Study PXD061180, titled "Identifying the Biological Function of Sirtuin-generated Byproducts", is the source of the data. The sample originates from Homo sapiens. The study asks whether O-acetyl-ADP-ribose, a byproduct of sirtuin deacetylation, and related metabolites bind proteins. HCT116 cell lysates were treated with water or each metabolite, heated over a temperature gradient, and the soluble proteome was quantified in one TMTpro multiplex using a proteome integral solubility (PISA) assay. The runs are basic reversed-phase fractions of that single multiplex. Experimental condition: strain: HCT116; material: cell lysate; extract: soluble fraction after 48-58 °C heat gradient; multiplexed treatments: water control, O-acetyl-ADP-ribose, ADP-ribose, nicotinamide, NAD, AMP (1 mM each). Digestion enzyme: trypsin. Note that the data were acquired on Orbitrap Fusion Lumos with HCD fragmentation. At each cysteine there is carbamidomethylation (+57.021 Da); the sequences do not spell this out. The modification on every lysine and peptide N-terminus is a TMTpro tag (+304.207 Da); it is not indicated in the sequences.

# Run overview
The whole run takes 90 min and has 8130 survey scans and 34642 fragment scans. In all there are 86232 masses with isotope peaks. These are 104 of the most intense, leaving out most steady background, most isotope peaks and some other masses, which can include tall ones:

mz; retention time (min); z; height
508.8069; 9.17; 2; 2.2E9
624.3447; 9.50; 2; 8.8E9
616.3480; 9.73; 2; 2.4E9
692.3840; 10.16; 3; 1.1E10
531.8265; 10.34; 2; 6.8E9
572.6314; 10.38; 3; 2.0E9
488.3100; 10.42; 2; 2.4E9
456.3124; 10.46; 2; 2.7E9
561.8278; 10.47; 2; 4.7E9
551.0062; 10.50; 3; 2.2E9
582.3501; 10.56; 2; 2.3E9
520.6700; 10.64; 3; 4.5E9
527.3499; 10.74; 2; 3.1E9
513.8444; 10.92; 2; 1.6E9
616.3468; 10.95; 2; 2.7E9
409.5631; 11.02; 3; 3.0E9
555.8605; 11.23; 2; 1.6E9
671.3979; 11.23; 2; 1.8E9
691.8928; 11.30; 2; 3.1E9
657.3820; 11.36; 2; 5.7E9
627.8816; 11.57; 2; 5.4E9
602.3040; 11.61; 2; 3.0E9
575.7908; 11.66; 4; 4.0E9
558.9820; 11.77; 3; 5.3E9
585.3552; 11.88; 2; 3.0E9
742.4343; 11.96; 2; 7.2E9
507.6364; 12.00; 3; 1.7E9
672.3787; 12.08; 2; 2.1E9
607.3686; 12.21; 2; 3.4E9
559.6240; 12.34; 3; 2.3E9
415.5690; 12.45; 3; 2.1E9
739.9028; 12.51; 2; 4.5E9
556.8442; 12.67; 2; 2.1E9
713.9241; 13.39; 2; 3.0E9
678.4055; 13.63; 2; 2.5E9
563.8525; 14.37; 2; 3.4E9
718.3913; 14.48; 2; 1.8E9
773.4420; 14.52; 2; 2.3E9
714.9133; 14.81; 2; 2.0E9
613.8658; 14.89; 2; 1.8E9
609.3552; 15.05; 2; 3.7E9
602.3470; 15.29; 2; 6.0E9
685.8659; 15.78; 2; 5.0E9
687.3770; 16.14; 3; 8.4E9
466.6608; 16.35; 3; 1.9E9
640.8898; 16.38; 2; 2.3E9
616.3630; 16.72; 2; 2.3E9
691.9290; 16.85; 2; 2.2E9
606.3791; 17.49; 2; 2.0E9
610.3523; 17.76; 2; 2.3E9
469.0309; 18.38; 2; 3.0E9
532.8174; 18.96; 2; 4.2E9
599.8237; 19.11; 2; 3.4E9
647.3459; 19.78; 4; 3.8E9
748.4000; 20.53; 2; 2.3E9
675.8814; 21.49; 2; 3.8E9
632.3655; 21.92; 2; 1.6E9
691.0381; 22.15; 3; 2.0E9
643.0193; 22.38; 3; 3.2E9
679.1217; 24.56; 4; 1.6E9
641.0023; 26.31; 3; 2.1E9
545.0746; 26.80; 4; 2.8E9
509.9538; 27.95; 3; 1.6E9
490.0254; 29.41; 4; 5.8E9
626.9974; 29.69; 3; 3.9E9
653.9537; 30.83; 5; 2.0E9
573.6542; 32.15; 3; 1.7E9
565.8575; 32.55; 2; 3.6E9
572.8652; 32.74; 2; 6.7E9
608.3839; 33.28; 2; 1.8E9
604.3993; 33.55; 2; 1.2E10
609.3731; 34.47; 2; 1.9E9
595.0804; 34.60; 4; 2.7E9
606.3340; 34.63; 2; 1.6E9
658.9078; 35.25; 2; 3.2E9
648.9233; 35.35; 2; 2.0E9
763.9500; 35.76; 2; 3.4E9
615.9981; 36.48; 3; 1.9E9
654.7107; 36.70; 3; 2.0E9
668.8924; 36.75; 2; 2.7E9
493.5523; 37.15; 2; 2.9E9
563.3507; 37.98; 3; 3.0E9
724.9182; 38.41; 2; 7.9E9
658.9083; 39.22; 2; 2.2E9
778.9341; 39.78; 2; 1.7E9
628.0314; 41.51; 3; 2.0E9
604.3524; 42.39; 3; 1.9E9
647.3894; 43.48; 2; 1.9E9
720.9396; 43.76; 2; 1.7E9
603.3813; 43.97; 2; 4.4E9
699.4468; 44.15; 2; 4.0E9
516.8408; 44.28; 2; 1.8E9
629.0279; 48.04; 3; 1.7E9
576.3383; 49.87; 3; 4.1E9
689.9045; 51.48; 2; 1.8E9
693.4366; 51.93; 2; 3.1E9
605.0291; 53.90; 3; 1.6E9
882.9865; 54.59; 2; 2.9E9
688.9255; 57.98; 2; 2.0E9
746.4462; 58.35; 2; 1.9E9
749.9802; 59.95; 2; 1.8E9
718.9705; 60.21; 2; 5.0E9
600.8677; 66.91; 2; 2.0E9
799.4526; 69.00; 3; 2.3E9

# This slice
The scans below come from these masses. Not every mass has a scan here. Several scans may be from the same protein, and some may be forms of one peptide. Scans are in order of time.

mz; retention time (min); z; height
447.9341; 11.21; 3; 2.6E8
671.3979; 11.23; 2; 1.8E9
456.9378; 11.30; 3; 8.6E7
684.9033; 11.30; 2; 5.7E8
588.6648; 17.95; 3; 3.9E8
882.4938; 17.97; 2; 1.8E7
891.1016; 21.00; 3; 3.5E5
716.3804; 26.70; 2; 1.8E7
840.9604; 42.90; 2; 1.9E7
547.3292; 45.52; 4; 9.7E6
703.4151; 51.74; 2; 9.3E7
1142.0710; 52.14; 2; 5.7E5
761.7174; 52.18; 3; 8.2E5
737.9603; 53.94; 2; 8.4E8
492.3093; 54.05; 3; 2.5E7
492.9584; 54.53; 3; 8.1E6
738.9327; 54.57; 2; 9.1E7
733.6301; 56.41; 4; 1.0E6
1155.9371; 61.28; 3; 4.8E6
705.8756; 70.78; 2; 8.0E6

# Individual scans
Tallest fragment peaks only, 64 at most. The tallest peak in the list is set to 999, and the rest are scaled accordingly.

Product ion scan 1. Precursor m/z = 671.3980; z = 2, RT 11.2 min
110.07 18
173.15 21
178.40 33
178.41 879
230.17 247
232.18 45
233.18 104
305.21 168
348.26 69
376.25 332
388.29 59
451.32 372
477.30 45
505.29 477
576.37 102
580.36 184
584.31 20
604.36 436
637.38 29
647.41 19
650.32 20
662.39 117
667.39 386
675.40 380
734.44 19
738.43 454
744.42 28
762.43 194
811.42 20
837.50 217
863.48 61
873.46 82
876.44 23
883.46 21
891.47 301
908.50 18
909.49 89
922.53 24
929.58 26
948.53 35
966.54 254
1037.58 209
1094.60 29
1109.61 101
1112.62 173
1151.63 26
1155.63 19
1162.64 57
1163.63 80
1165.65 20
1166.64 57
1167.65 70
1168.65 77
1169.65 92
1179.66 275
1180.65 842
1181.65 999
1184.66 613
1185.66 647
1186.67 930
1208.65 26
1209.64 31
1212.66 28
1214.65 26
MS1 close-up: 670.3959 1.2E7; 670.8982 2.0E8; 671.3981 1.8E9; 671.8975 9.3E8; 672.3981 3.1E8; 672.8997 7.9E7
Assigned peaks: 451.32 [y1 +K]; 580.36 [y2 +E]; 667.39 [y3 +S]; 738.43 [y4 +A]; 837.50 [y5 +V]; 966.54 [y6 +E]; 376.25 [b1 +A]; 505.29 [b2 +E]; 604.36 [b3 +V]; 675.40 [b4 +A]; 762.43 [b5 +S]; 891.47 [b6 +E]; 948.53 [y6-H2O]; 744.42 [b5-H2O]; 873.46 [b6-H2O]; 348.26 [a1]; 477.30 [a2]; 576.37 [a3]; 647.41 [a4]; 734.44 [a5]; 863.48 [a6]; 662.39 [p-H2O²⁺]; 305.21 [intact tag]
Peptide matches:
* AEVASEK	99%
Protein: A-kinase anchor protein 12 (AKAP12, Q02952)

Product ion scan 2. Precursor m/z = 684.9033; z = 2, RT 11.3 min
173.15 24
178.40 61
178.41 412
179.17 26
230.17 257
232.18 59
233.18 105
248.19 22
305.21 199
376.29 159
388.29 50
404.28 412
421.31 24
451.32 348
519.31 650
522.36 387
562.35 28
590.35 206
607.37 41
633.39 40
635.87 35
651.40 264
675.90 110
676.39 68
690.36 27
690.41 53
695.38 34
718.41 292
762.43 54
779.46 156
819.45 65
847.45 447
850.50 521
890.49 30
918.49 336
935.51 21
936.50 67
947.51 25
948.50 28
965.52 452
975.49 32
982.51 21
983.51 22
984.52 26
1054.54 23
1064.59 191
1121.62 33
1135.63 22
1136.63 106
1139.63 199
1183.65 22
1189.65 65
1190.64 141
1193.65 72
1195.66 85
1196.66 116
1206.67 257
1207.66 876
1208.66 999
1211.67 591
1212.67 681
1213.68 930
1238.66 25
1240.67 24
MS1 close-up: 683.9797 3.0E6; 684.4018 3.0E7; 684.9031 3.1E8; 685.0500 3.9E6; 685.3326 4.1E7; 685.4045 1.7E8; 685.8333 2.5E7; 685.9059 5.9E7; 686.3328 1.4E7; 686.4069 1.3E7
Assigned peaks: 451.32 [y1 +K]; 522.36 [y2 +A]; 651.40 [y3 +E]; 779.46 [y4 +Q]; 850.50 [y5 +A]; 965.52 [y6 +D]; 404.28 [b1 +V]; 519.31 [b2 +D]; 590.35 [b3 +A]; 718.41 [b4 +Q]; 847.45 [b5 +E]; 918.49 [b6 +A]; 633.39 [y3-H2O]; 762.43 [y4-NH3]; 947.51 [y6-H2O]; 948.50 [y6-NH3]; 376.29 [a1]; 562.35 [a3]; 690.41 [a4]; 819.45 [a5]; 890.49 [a6]; 675.90 [p-H2O²⁺]; 676.39 [p-NH3²⁺]; 305.21 [intact tag]
Peptide matches:
* VDAQEAK	99%
Protein: A-kinase anchor protein 12 (AKAP12, Q02952)

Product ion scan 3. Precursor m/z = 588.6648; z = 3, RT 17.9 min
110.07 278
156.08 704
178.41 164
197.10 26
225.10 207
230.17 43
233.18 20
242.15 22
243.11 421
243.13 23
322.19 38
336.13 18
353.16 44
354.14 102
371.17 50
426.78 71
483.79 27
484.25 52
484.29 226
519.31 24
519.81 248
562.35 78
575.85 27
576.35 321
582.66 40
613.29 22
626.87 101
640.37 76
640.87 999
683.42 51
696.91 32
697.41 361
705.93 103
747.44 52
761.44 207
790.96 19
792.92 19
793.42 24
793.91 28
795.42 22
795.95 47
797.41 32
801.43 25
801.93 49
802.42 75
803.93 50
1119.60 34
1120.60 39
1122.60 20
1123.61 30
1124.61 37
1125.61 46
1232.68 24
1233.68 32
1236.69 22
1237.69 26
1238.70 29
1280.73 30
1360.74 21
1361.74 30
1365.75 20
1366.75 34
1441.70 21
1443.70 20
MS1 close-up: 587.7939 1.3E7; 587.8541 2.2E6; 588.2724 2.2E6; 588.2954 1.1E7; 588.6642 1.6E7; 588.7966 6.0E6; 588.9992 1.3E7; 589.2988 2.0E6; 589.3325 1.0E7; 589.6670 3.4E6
Assigned peaks: 156.08 [y1 +H]; 243.11 [y2 +S]; 371.17 [y3 +Q]; 484.25 [y4 +L]; 613.29 [y5 +E]; 797.41 [y7 +AL]; 426.78 [b2²⁺ +KD]; 484.29 [b3²⁺ +D]; 519.81 [b4²⁺ +A]; 576.35 [b5²⁺ +L]; 1280.73 [b6 +E]; 640.87 [b6²⁺]; 697.41 [b7²⁺ +L]; 761.44 [b8²⁺ +Q]; 225.10 [y2-H2O]; 353.16 [y3-H2O]; 354.14 [y3-NH3]; 795.95 [b9-H2O²⁺]; 582.66 [p-H2O³⁺]; 242.15 [internal-LQ]; 243.13 [internal-LE]; 110.07 [imm. H]
Peptide matches:
* KDDALELQSH	99%
Protein: A-kinase anchor protein 12 (AKAP12, Q02952)

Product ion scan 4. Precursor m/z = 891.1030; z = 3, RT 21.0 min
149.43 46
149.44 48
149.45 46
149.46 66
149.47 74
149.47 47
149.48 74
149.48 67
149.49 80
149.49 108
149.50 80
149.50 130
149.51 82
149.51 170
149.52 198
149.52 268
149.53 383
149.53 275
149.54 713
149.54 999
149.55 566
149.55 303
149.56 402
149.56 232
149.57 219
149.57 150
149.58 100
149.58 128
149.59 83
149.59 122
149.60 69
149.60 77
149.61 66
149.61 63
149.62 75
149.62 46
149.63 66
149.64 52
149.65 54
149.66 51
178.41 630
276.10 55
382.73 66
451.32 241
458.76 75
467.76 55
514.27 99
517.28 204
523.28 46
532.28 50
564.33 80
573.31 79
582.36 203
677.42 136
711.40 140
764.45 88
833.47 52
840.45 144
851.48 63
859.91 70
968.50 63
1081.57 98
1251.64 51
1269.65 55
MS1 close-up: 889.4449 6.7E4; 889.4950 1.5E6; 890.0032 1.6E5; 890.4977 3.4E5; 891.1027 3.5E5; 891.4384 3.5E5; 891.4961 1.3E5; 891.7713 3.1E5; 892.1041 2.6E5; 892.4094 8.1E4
Assigned peaks: 451.32 [y1 +K]; 582.36 [y2 +M]; 711.40 [y3 +E]; 840.45 [y4 +E]; 968.50 [y5 +Q]; 564.33 [b3 +SAT]; 677.42 [b4 +L]; 764.45 [b5 +S]; 851.48 [b6 +S]; 1081.57 [b8 +TE]; 1269.65 [b10 +ST]; 833.47 [b6-H2O]; 1251.64 [b10-H2O]
Peptide matches:
* SATLSSTESTASEM(+15.99)QEEMK	90%
Protein: A-kinase anchor protein 12 (AKAP12, Q02952)

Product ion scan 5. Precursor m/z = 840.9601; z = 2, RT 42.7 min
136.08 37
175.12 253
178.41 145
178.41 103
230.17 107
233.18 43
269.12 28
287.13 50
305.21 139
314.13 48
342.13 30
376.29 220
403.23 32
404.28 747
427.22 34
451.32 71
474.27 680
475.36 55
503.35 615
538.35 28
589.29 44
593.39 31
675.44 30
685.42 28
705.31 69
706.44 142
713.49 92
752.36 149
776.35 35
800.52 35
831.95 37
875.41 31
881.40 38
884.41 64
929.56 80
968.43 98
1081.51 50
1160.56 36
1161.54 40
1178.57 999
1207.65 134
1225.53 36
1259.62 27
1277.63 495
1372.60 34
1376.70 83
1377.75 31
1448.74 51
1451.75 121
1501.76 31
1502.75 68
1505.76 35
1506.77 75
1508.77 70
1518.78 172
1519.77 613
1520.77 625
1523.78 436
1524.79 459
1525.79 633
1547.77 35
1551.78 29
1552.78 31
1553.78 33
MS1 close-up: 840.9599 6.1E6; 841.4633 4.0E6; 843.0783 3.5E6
Assigned peaks: 175.12 [y1 +R]; 403.23 [y3 +VE]; 474.27 [y4 +A]; 589.29 [y5 +D]; 752.36 [y6 +Y]; 881.40 [y7 +E]; 968.43 [y8 +S]; 1081.51 [y9 +L]; 1178.57 [y10 +P]; 1277.63 [y11 +V]; 404.28 [b1 +V]; 503.35 [b2 +V]; 713.49 [b4 +PL]; 800.52 [b5 +S]; 929.56 [b6 +E]; 1207.65 [b8 +YD]; 1377.75 [b10 +AV]; 287.13 [y2-NH3]; 1160.56 [y10-H2O]; 1161.54 [y10-NH3]; 1259.62 [y11-H2O]; 376.29 [a1]; 475.36 [a2]; 831.95 [p-H2O²⁺]; 427.22 [internal-PLSE]; 705.31 [internal-PLSEYD]; 136.08 [imm. Y]; 305.21 [intact tag]
Peptide matches:
* VVPLSEYDAVER	99%
Protein: A-kinase anchor protein 12 (AKAP12, Q02952)

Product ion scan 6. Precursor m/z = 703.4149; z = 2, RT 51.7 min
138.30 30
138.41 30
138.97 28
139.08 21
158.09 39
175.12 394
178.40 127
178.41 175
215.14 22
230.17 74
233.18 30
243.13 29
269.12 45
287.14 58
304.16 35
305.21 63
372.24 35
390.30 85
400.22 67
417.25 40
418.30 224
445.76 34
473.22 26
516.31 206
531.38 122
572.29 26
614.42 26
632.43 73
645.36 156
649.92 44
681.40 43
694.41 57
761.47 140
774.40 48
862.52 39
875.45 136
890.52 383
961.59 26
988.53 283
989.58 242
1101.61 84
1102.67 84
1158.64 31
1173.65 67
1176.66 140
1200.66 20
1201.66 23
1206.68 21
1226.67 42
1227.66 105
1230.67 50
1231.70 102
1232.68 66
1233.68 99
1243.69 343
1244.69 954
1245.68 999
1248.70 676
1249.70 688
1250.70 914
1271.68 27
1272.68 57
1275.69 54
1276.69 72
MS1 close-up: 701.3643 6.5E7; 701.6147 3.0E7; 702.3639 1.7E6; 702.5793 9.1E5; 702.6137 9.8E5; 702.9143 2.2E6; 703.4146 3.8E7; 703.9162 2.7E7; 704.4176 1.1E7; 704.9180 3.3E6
Assigned peaks: 175.12 [y1 +R]; 304.16 [y2 +E]; 417.25 [y3 +L]; 516.31 [y4 +V]; 645.36 [y5 +E]; 774.40 [y6 +E]; 875.45 [y7 +T]; 988.53 [y8 +L]; 418.30 [b1 +L]; 531.38 [b2 +L]; 632.43 [b3 +T]; 761.47 [b4 +E]; 890.52 [b5 +E]; 989.58 [b6 +V]; 1102.67 [b7 +L]; 158.09 [y1-NH3]; 287.14 [y2-NH3]; 400.22 [y3-NH3]; 614.42 [b3-H2O]; 390.30 [a1]; 862.52 [a5]; 961.59 [a6]; 694.41 [p-H2O²⁺]; 473.22 [internal-LTEE]; 305.21 [intact tag]
Peptide matches:
* LLTEEVLER	99%
Protein: A-kinase anchor protein 12 (AKAP12, Q02952)

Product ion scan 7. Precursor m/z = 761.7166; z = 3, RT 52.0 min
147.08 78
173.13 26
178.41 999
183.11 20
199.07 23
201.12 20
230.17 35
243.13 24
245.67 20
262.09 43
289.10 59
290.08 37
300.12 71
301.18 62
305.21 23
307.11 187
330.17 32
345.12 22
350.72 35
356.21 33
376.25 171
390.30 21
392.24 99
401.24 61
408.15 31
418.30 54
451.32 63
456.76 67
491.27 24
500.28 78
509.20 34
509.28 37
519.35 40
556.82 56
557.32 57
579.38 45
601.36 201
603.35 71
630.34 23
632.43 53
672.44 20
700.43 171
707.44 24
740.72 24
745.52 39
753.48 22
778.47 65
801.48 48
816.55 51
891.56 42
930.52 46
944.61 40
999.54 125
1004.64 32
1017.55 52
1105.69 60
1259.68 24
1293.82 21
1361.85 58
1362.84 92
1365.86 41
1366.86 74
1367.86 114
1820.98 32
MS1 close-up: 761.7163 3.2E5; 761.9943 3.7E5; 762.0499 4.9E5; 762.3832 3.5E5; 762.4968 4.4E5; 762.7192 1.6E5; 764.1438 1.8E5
Assigned peaks: 147.08 [y1 +Q]; 307.11 [y2 +C]; 408.15 [y3 +T]; 509.20 [y4 +T]; 376.25 [b1 +A]; 601.36 [b3 +PQ]; 700.43 [b4 +V]; 801.48 [b5 +T]; 930.52 [b6 +E]; 1017.55 [b7 +S]; 1259.68 [b9 +IE]; 289.10 [y2-H2O]; 290.08 [y2-NH3]; 999.54 [b7-H2O]; 672.44 [a4]; 330.17 [internal-VTE]; 305.21 [intact tag]
Peptide matches:
* APQVTESIESSELVTTCQ	99%
Protein: A-kinase anchor protein 12 (AKAP12, Q02952)

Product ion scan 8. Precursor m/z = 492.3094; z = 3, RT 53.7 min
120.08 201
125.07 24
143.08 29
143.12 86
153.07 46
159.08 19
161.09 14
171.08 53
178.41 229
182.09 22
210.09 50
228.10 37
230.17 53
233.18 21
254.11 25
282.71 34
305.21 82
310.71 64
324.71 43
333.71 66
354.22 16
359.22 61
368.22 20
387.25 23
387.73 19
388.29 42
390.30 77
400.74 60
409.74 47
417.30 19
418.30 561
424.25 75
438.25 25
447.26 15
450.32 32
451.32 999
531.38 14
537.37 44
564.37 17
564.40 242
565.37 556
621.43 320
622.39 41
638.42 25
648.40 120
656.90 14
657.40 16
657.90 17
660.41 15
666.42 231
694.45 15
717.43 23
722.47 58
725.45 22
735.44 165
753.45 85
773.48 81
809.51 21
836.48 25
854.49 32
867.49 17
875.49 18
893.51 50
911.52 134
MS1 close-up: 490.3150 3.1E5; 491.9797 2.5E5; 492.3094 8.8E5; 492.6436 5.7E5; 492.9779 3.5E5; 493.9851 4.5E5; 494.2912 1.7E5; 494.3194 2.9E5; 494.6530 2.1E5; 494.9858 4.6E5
Assigned peaks: 451.32 [y1 +K]; 564.40 [y2 +L]; 282.71 [y2²⁺]; 621.43 [y3 +G]; 722.47 [y4 +T]; 809.51 [y5 +S]; 418.30 [b1 +L]; 565.37 [b2 +F]; 666.42 [b3 +T]; 753.45 [b4 +S]; 854.49 [b5 +T]; 911.52 [b6 +G]; 648.40 [b3-H2O]; 735.44 [b4-H2O]; 836.48 [b5-H2O]; 893.51 [b6-H2O]; 390.30 [a1]; 537.37 [a2]; 638.42 [a3]; 725.45 [a4]; 159.08 [internal-TG]; 120.08 [imm. F]; 305.21 [intact tag]
Peptide matches:
* LFTSTGLK	99%
Protein: A-kinase anchor protein 12 (AKAP12, Q02952)

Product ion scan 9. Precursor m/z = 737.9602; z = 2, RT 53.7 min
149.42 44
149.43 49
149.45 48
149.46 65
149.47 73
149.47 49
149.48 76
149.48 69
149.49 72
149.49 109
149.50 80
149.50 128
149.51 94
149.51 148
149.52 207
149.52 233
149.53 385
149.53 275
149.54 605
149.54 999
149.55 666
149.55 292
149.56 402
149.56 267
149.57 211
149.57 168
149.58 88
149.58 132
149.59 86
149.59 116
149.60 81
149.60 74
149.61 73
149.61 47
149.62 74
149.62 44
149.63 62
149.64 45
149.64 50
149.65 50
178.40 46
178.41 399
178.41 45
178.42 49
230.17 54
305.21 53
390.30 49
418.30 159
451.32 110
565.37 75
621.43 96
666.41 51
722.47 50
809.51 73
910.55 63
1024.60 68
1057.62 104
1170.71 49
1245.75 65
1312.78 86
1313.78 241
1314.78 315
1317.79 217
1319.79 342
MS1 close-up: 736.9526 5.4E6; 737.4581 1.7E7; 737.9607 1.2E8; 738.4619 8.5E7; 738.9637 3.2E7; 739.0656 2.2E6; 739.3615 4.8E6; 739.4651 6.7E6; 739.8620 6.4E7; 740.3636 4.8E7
The same neutral mass as scan 8, at another charge and at about the same time. Recurring here: scan 8's b1, b2, b3, y1, y3, y4 and y5.
Assigned peaks: 451.32 [y1 +K]; 621.43 [y3 +GL]; 722.47 [y4 +T]; 809.51 [y5 +S]; 910.55 [y6 +T]; 1057.62 [y7 +F]; 418.30 [b1 +L]; 565.37 [b2 +F]; 666.41 [b3 +T]; 1024.60 [b7]; 390.30 [a1]; 305.21 [intact tag]
Peptide matches:
* LFTSTGLK	90%
Protein: A-kinase anchor protein 12 (AKAP12, Q02952)

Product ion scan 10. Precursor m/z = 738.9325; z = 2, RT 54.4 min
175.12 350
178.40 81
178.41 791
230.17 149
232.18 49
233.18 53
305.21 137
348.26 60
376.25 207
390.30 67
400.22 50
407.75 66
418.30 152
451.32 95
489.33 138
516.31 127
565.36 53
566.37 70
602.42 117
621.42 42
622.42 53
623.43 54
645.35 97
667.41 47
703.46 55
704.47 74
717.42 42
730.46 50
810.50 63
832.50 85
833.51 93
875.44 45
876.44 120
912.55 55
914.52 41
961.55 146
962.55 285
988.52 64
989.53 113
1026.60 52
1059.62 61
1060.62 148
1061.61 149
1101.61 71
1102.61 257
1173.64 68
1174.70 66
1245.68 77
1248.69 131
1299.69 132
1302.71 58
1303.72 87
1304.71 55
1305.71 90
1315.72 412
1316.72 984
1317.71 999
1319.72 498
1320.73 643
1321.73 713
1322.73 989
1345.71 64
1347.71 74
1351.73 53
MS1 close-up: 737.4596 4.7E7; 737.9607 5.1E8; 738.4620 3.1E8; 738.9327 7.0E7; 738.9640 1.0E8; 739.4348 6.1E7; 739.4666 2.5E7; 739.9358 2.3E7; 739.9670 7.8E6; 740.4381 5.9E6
Relative to scan 6, the neutral mass is about 71.04 Da heavier. The peaks in common include scan 6's y1, y4, y5, y7 and y8. Shifted by that mass: that scan's b1 to 489.33 (b2 here), b2 to 602.42 (b3 here), b3 to 703.46 (b4 here), b4 to 832.50 (b5 here), b5 to 961.55 (b6 here).
Assigned peaks: 175.12 [y1 +R]; 516.31 [y4 +VLE]; 645.35 [y5 +E]; 875.44 [y7 +TE]; 988.52 [y8 +L]; 1101.61 [y9 +L]; 376.25 [b1 +A]; 489.33 [b2 +L]; 602.42 [b3 +L]; 703.46 [b4 +T]; 832.50 [b5 +E]; 961.55 [b6 +E]; 1060.62 [b7 +V]; 400.22 [y3-NH3]; 348.26 [a1]; 305.21 [intact tag]; 1061.61 [b7 isotope]
Peptide matches:
* ALLTEEVLER	99%
Protein: A-kinase anchor protein 12 (AKAP12, Q02952)

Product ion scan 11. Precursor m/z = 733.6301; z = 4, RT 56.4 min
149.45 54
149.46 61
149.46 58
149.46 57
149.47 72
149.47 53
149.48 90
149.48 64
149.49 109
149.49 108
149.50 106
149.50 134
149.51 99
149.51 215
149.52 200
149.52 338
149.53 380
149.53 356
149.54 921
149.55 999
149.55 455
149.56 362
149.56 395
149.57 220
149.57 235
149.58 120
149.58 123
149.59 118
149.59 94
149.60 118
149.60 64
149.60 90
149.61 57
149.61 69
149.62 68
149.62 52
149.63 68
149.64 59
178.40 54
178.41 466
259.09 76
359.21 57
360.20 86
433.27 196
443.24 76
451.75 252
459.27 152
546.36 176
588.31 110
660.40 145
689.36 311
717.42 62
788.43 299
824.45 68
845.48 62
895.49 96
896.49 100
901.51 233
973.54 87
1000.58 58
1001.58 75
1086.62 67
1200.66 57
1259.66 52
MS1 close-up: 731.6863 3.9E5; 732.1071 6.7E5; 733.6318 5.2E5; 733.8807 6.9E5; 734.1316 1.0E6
Assigned peaks: 360.20 [y3 +GQR]; 459.27 [y4 +V]; 588.31 [y5 +E]; 689.36 [y6 +T]; 788.43 [y7 +V]; 901.51 [y8 +I]; 1000.58 [y9 +V]; 433.27 [b2 +GA]; 546.36 [b3 +L]; 660.40 [b4 +N]; 717.42 [b5 +G]; 845.48 [b6 +Q]; 973.54 [b8 +GA]; 1086.62 [b9 +L]; 1200.66 [b10 +N]
Peptide matches:
* GALNGQGALNSQEEEEVIVTEVGQR	99%
Protein: A-kinase anchor protein 12 (AKAP12, Q02952)

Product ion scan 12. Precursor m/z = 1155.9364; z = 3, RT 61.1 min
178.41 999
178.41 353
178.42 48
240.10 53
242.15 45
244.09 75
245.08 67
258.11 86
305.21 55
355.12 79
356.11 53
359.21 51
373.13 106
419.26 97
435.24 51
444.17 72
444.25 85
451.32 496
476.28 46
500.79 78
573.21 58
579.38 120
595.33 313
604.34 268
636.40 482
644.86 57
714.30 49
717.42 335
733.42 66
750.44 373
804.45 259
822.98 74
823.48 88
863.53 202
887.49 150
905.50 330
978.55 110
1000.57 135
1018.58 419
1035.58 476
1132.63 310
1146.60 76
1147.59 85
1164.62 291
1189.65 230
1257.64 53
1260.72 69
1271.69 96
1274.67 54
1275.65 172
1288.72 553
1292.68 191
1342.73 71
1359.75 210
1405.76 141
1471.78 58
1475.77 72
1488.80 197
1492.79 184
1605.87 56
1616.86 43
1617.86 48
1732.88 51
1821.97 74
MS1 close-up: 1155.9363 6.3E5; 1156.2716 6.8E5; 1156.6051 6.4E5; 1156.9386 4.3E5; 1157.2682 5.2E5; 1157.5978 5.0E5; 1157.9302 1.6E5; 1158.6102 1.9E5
Assigned peaks: 451.32 [y1 +K]; 579.38 [y2 +Q]; 636.40 [y3 +G]; 750.44 [y4 +N]; 863.53 [y5 +L]; 978.55 [y6 +D]; 1035.58 [y7 +G]; 1164.62 [y8 +E]; 1292.68 [y9 +Q]; 1405.76 [y10 +L]; 1492.79 [y11 +S]; 1605.87 [y12 +L]; 419.26 [b1 +N]; 476.28 [b2 +G]; 604.34 [b3 +Q]; 717.42 [b4 +L]; 804.45 [b5 +S]; 905.50 [b6 +T]; 1018.58 [b7 +I]; 1132.63 [b8 +N]; 1189.65 [b9 +G]; 1288.72 [b10 +V]; 1359.75 [b11 +A]; 1488.80 [b12 +E]; 1616.86 [b13 +Q]; 733.42 [y4-NH3]; 1146.60 [y8-H2O]; 1147.59 [y8-NH3]; 1274.67 [y9-H2O]; 1275.65 [y9-NH3]; 1475.77 [y11-NH3]; 887.49 [b6-H2O]; 1000.57 [b7-H2O]; 1271.69 [b10-NH3]; 1342.73 [b11-NH3]; 1471.78 [b12-NH3]; 1260.72 [a10]; 240.10 [internal-EQ-H2O]; 242.15 [internal-QL]; 244.09 [internal-QD]; 245.08 [internal-DE]; 258.11 [internal-EQ]; 355.12 [internal-EQD-H2O]; 373.13 [internal-EQD]; 444.17 [internal-AEQD]; 305.21 [intact tag]; 1617.86 [b13 isotope]
Peptide matches:
* NGQLSTINGVAEQDELSLQEGDLNGQK	99%
Protein: A-kinase anchor protein 12 (AKAP12, Q02952)

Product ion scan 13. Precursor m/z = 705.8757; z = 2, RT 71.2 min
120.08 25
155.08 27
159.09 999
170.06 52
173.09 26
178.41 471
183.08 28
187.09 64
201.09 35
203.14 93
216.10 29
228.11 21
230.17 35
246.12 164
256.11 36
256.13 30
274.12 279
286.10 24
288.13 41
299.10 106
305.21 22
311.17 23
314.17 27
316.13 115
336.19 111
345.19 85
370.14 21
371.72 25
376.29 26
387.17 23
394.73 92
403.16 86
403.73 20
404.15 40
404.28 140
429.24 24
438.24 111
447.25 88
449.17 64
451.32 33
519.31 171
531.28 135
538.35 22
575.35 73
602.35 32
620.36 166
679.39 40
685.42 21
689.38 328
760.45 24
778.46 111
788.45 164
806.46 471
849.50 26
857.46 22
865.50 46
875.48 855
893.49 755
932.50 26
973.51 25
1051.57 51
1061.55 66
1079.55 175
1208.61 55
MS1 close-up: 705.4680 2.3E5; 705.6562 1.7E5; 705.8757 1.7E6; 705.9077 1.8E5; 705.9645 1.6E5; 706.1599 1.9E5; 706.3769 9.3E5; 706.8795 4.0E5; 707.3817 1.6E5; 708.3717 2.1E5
Assigned peaks: 203.14 [y2 +AL]; 404.28 [b1 +V]; 519.31 [b2 +D]; 620.36 [b3 +T]; 806.46 [b5 +SV]; 893.49 [b6 +S]; 1208.61 [b8 +WE]; 314.17 [y3-H2O]; 602.35 [b3-H2O]; 689.38 [b4-H2O]; 788.45 [b5-H2O]; 875.48 [b6-H2O]; 1061.55 [b7-H2O]; 376.29 [a1]; 778.46 [a5]; 865.50 [a6]; 173.09 [internal-EA-CO]; 183.08 [internal-EA-H2O]; 201.09 [internal-EA]; 246.12 [internal-SW-CO]; 256.11 [internal-SW-H2O]; 274.12 [internal-SW]; 288.13 [internal-WE-CO]; 316.13 [internal-WE]; 387.17 [internal-WEA]; 403.16 [internal-SWE]; 159.09 [imm. W]; 305.21 [intact tag]
Peptide matches:
* VDTSVSWEAL	99%
Protein: A-kinase anchor protein 12 (AKAP12, Q02952)

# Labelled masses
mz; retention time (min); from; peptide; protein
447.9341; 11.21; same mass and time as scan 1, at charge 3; AEVASEK; AKAP12
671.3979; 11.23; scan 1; AEVASEK; AKAP12
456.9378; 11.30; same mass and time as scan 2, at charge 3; VDAQEAK; AKAP12
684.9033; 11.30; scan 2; VDAQEAK; AKAP12
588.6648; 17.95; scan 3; KDDALELQSH; AKAP12
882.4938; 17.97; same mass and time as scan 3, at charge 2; KDDALELQSH; AKAP12
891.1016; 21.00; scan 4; SATLSSTESTASEM(+15.99)QEEMK; AKAP12
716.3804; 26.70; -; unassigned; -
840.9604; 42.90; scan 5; VVPLSEYDAVER; AKAP12
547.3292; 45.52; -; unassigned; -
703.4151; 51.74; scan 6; LLTEEVLER; AKAP12
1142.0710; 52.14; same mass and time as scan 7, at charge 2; APQVTESIESSELVTTCQ; AKAP12
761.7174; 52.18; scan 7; APQVTESIESSELVTTCQ; AKAP12
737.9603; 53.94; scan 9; LFTSTGLK; AKAP12
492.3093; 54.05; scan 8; LFTSTGLK; AKAP12
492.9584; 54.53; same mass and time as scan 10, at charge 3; ALLTEEVLER; AKAP12
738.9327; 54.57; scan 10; ALLTEEVLER; AKAP12
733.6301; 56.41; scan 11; GALNGQGALNSQEEEEVIVTEVGQR; AKAP12
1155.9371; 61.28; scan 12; NGQLSTINGVAEQDELSLQEGDLNGQK; AKAP12
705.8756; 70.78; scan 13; VDTSVSWEAL; AKAP12

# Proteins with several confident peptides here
- Scans 1, 2, 3, 4, 5, 6, 7, 8, 9, 10, 11, 12 and 13: 12 peptides of A-kinase anchor protein 12 (AKAP12, Q02952). These scans cover residues 59-110, 343-349, 519-526, 640-658, 673-682, 846-857, 930-939, 1096-1102, 1123-1140 and 1316-1325 of its 1782 residues.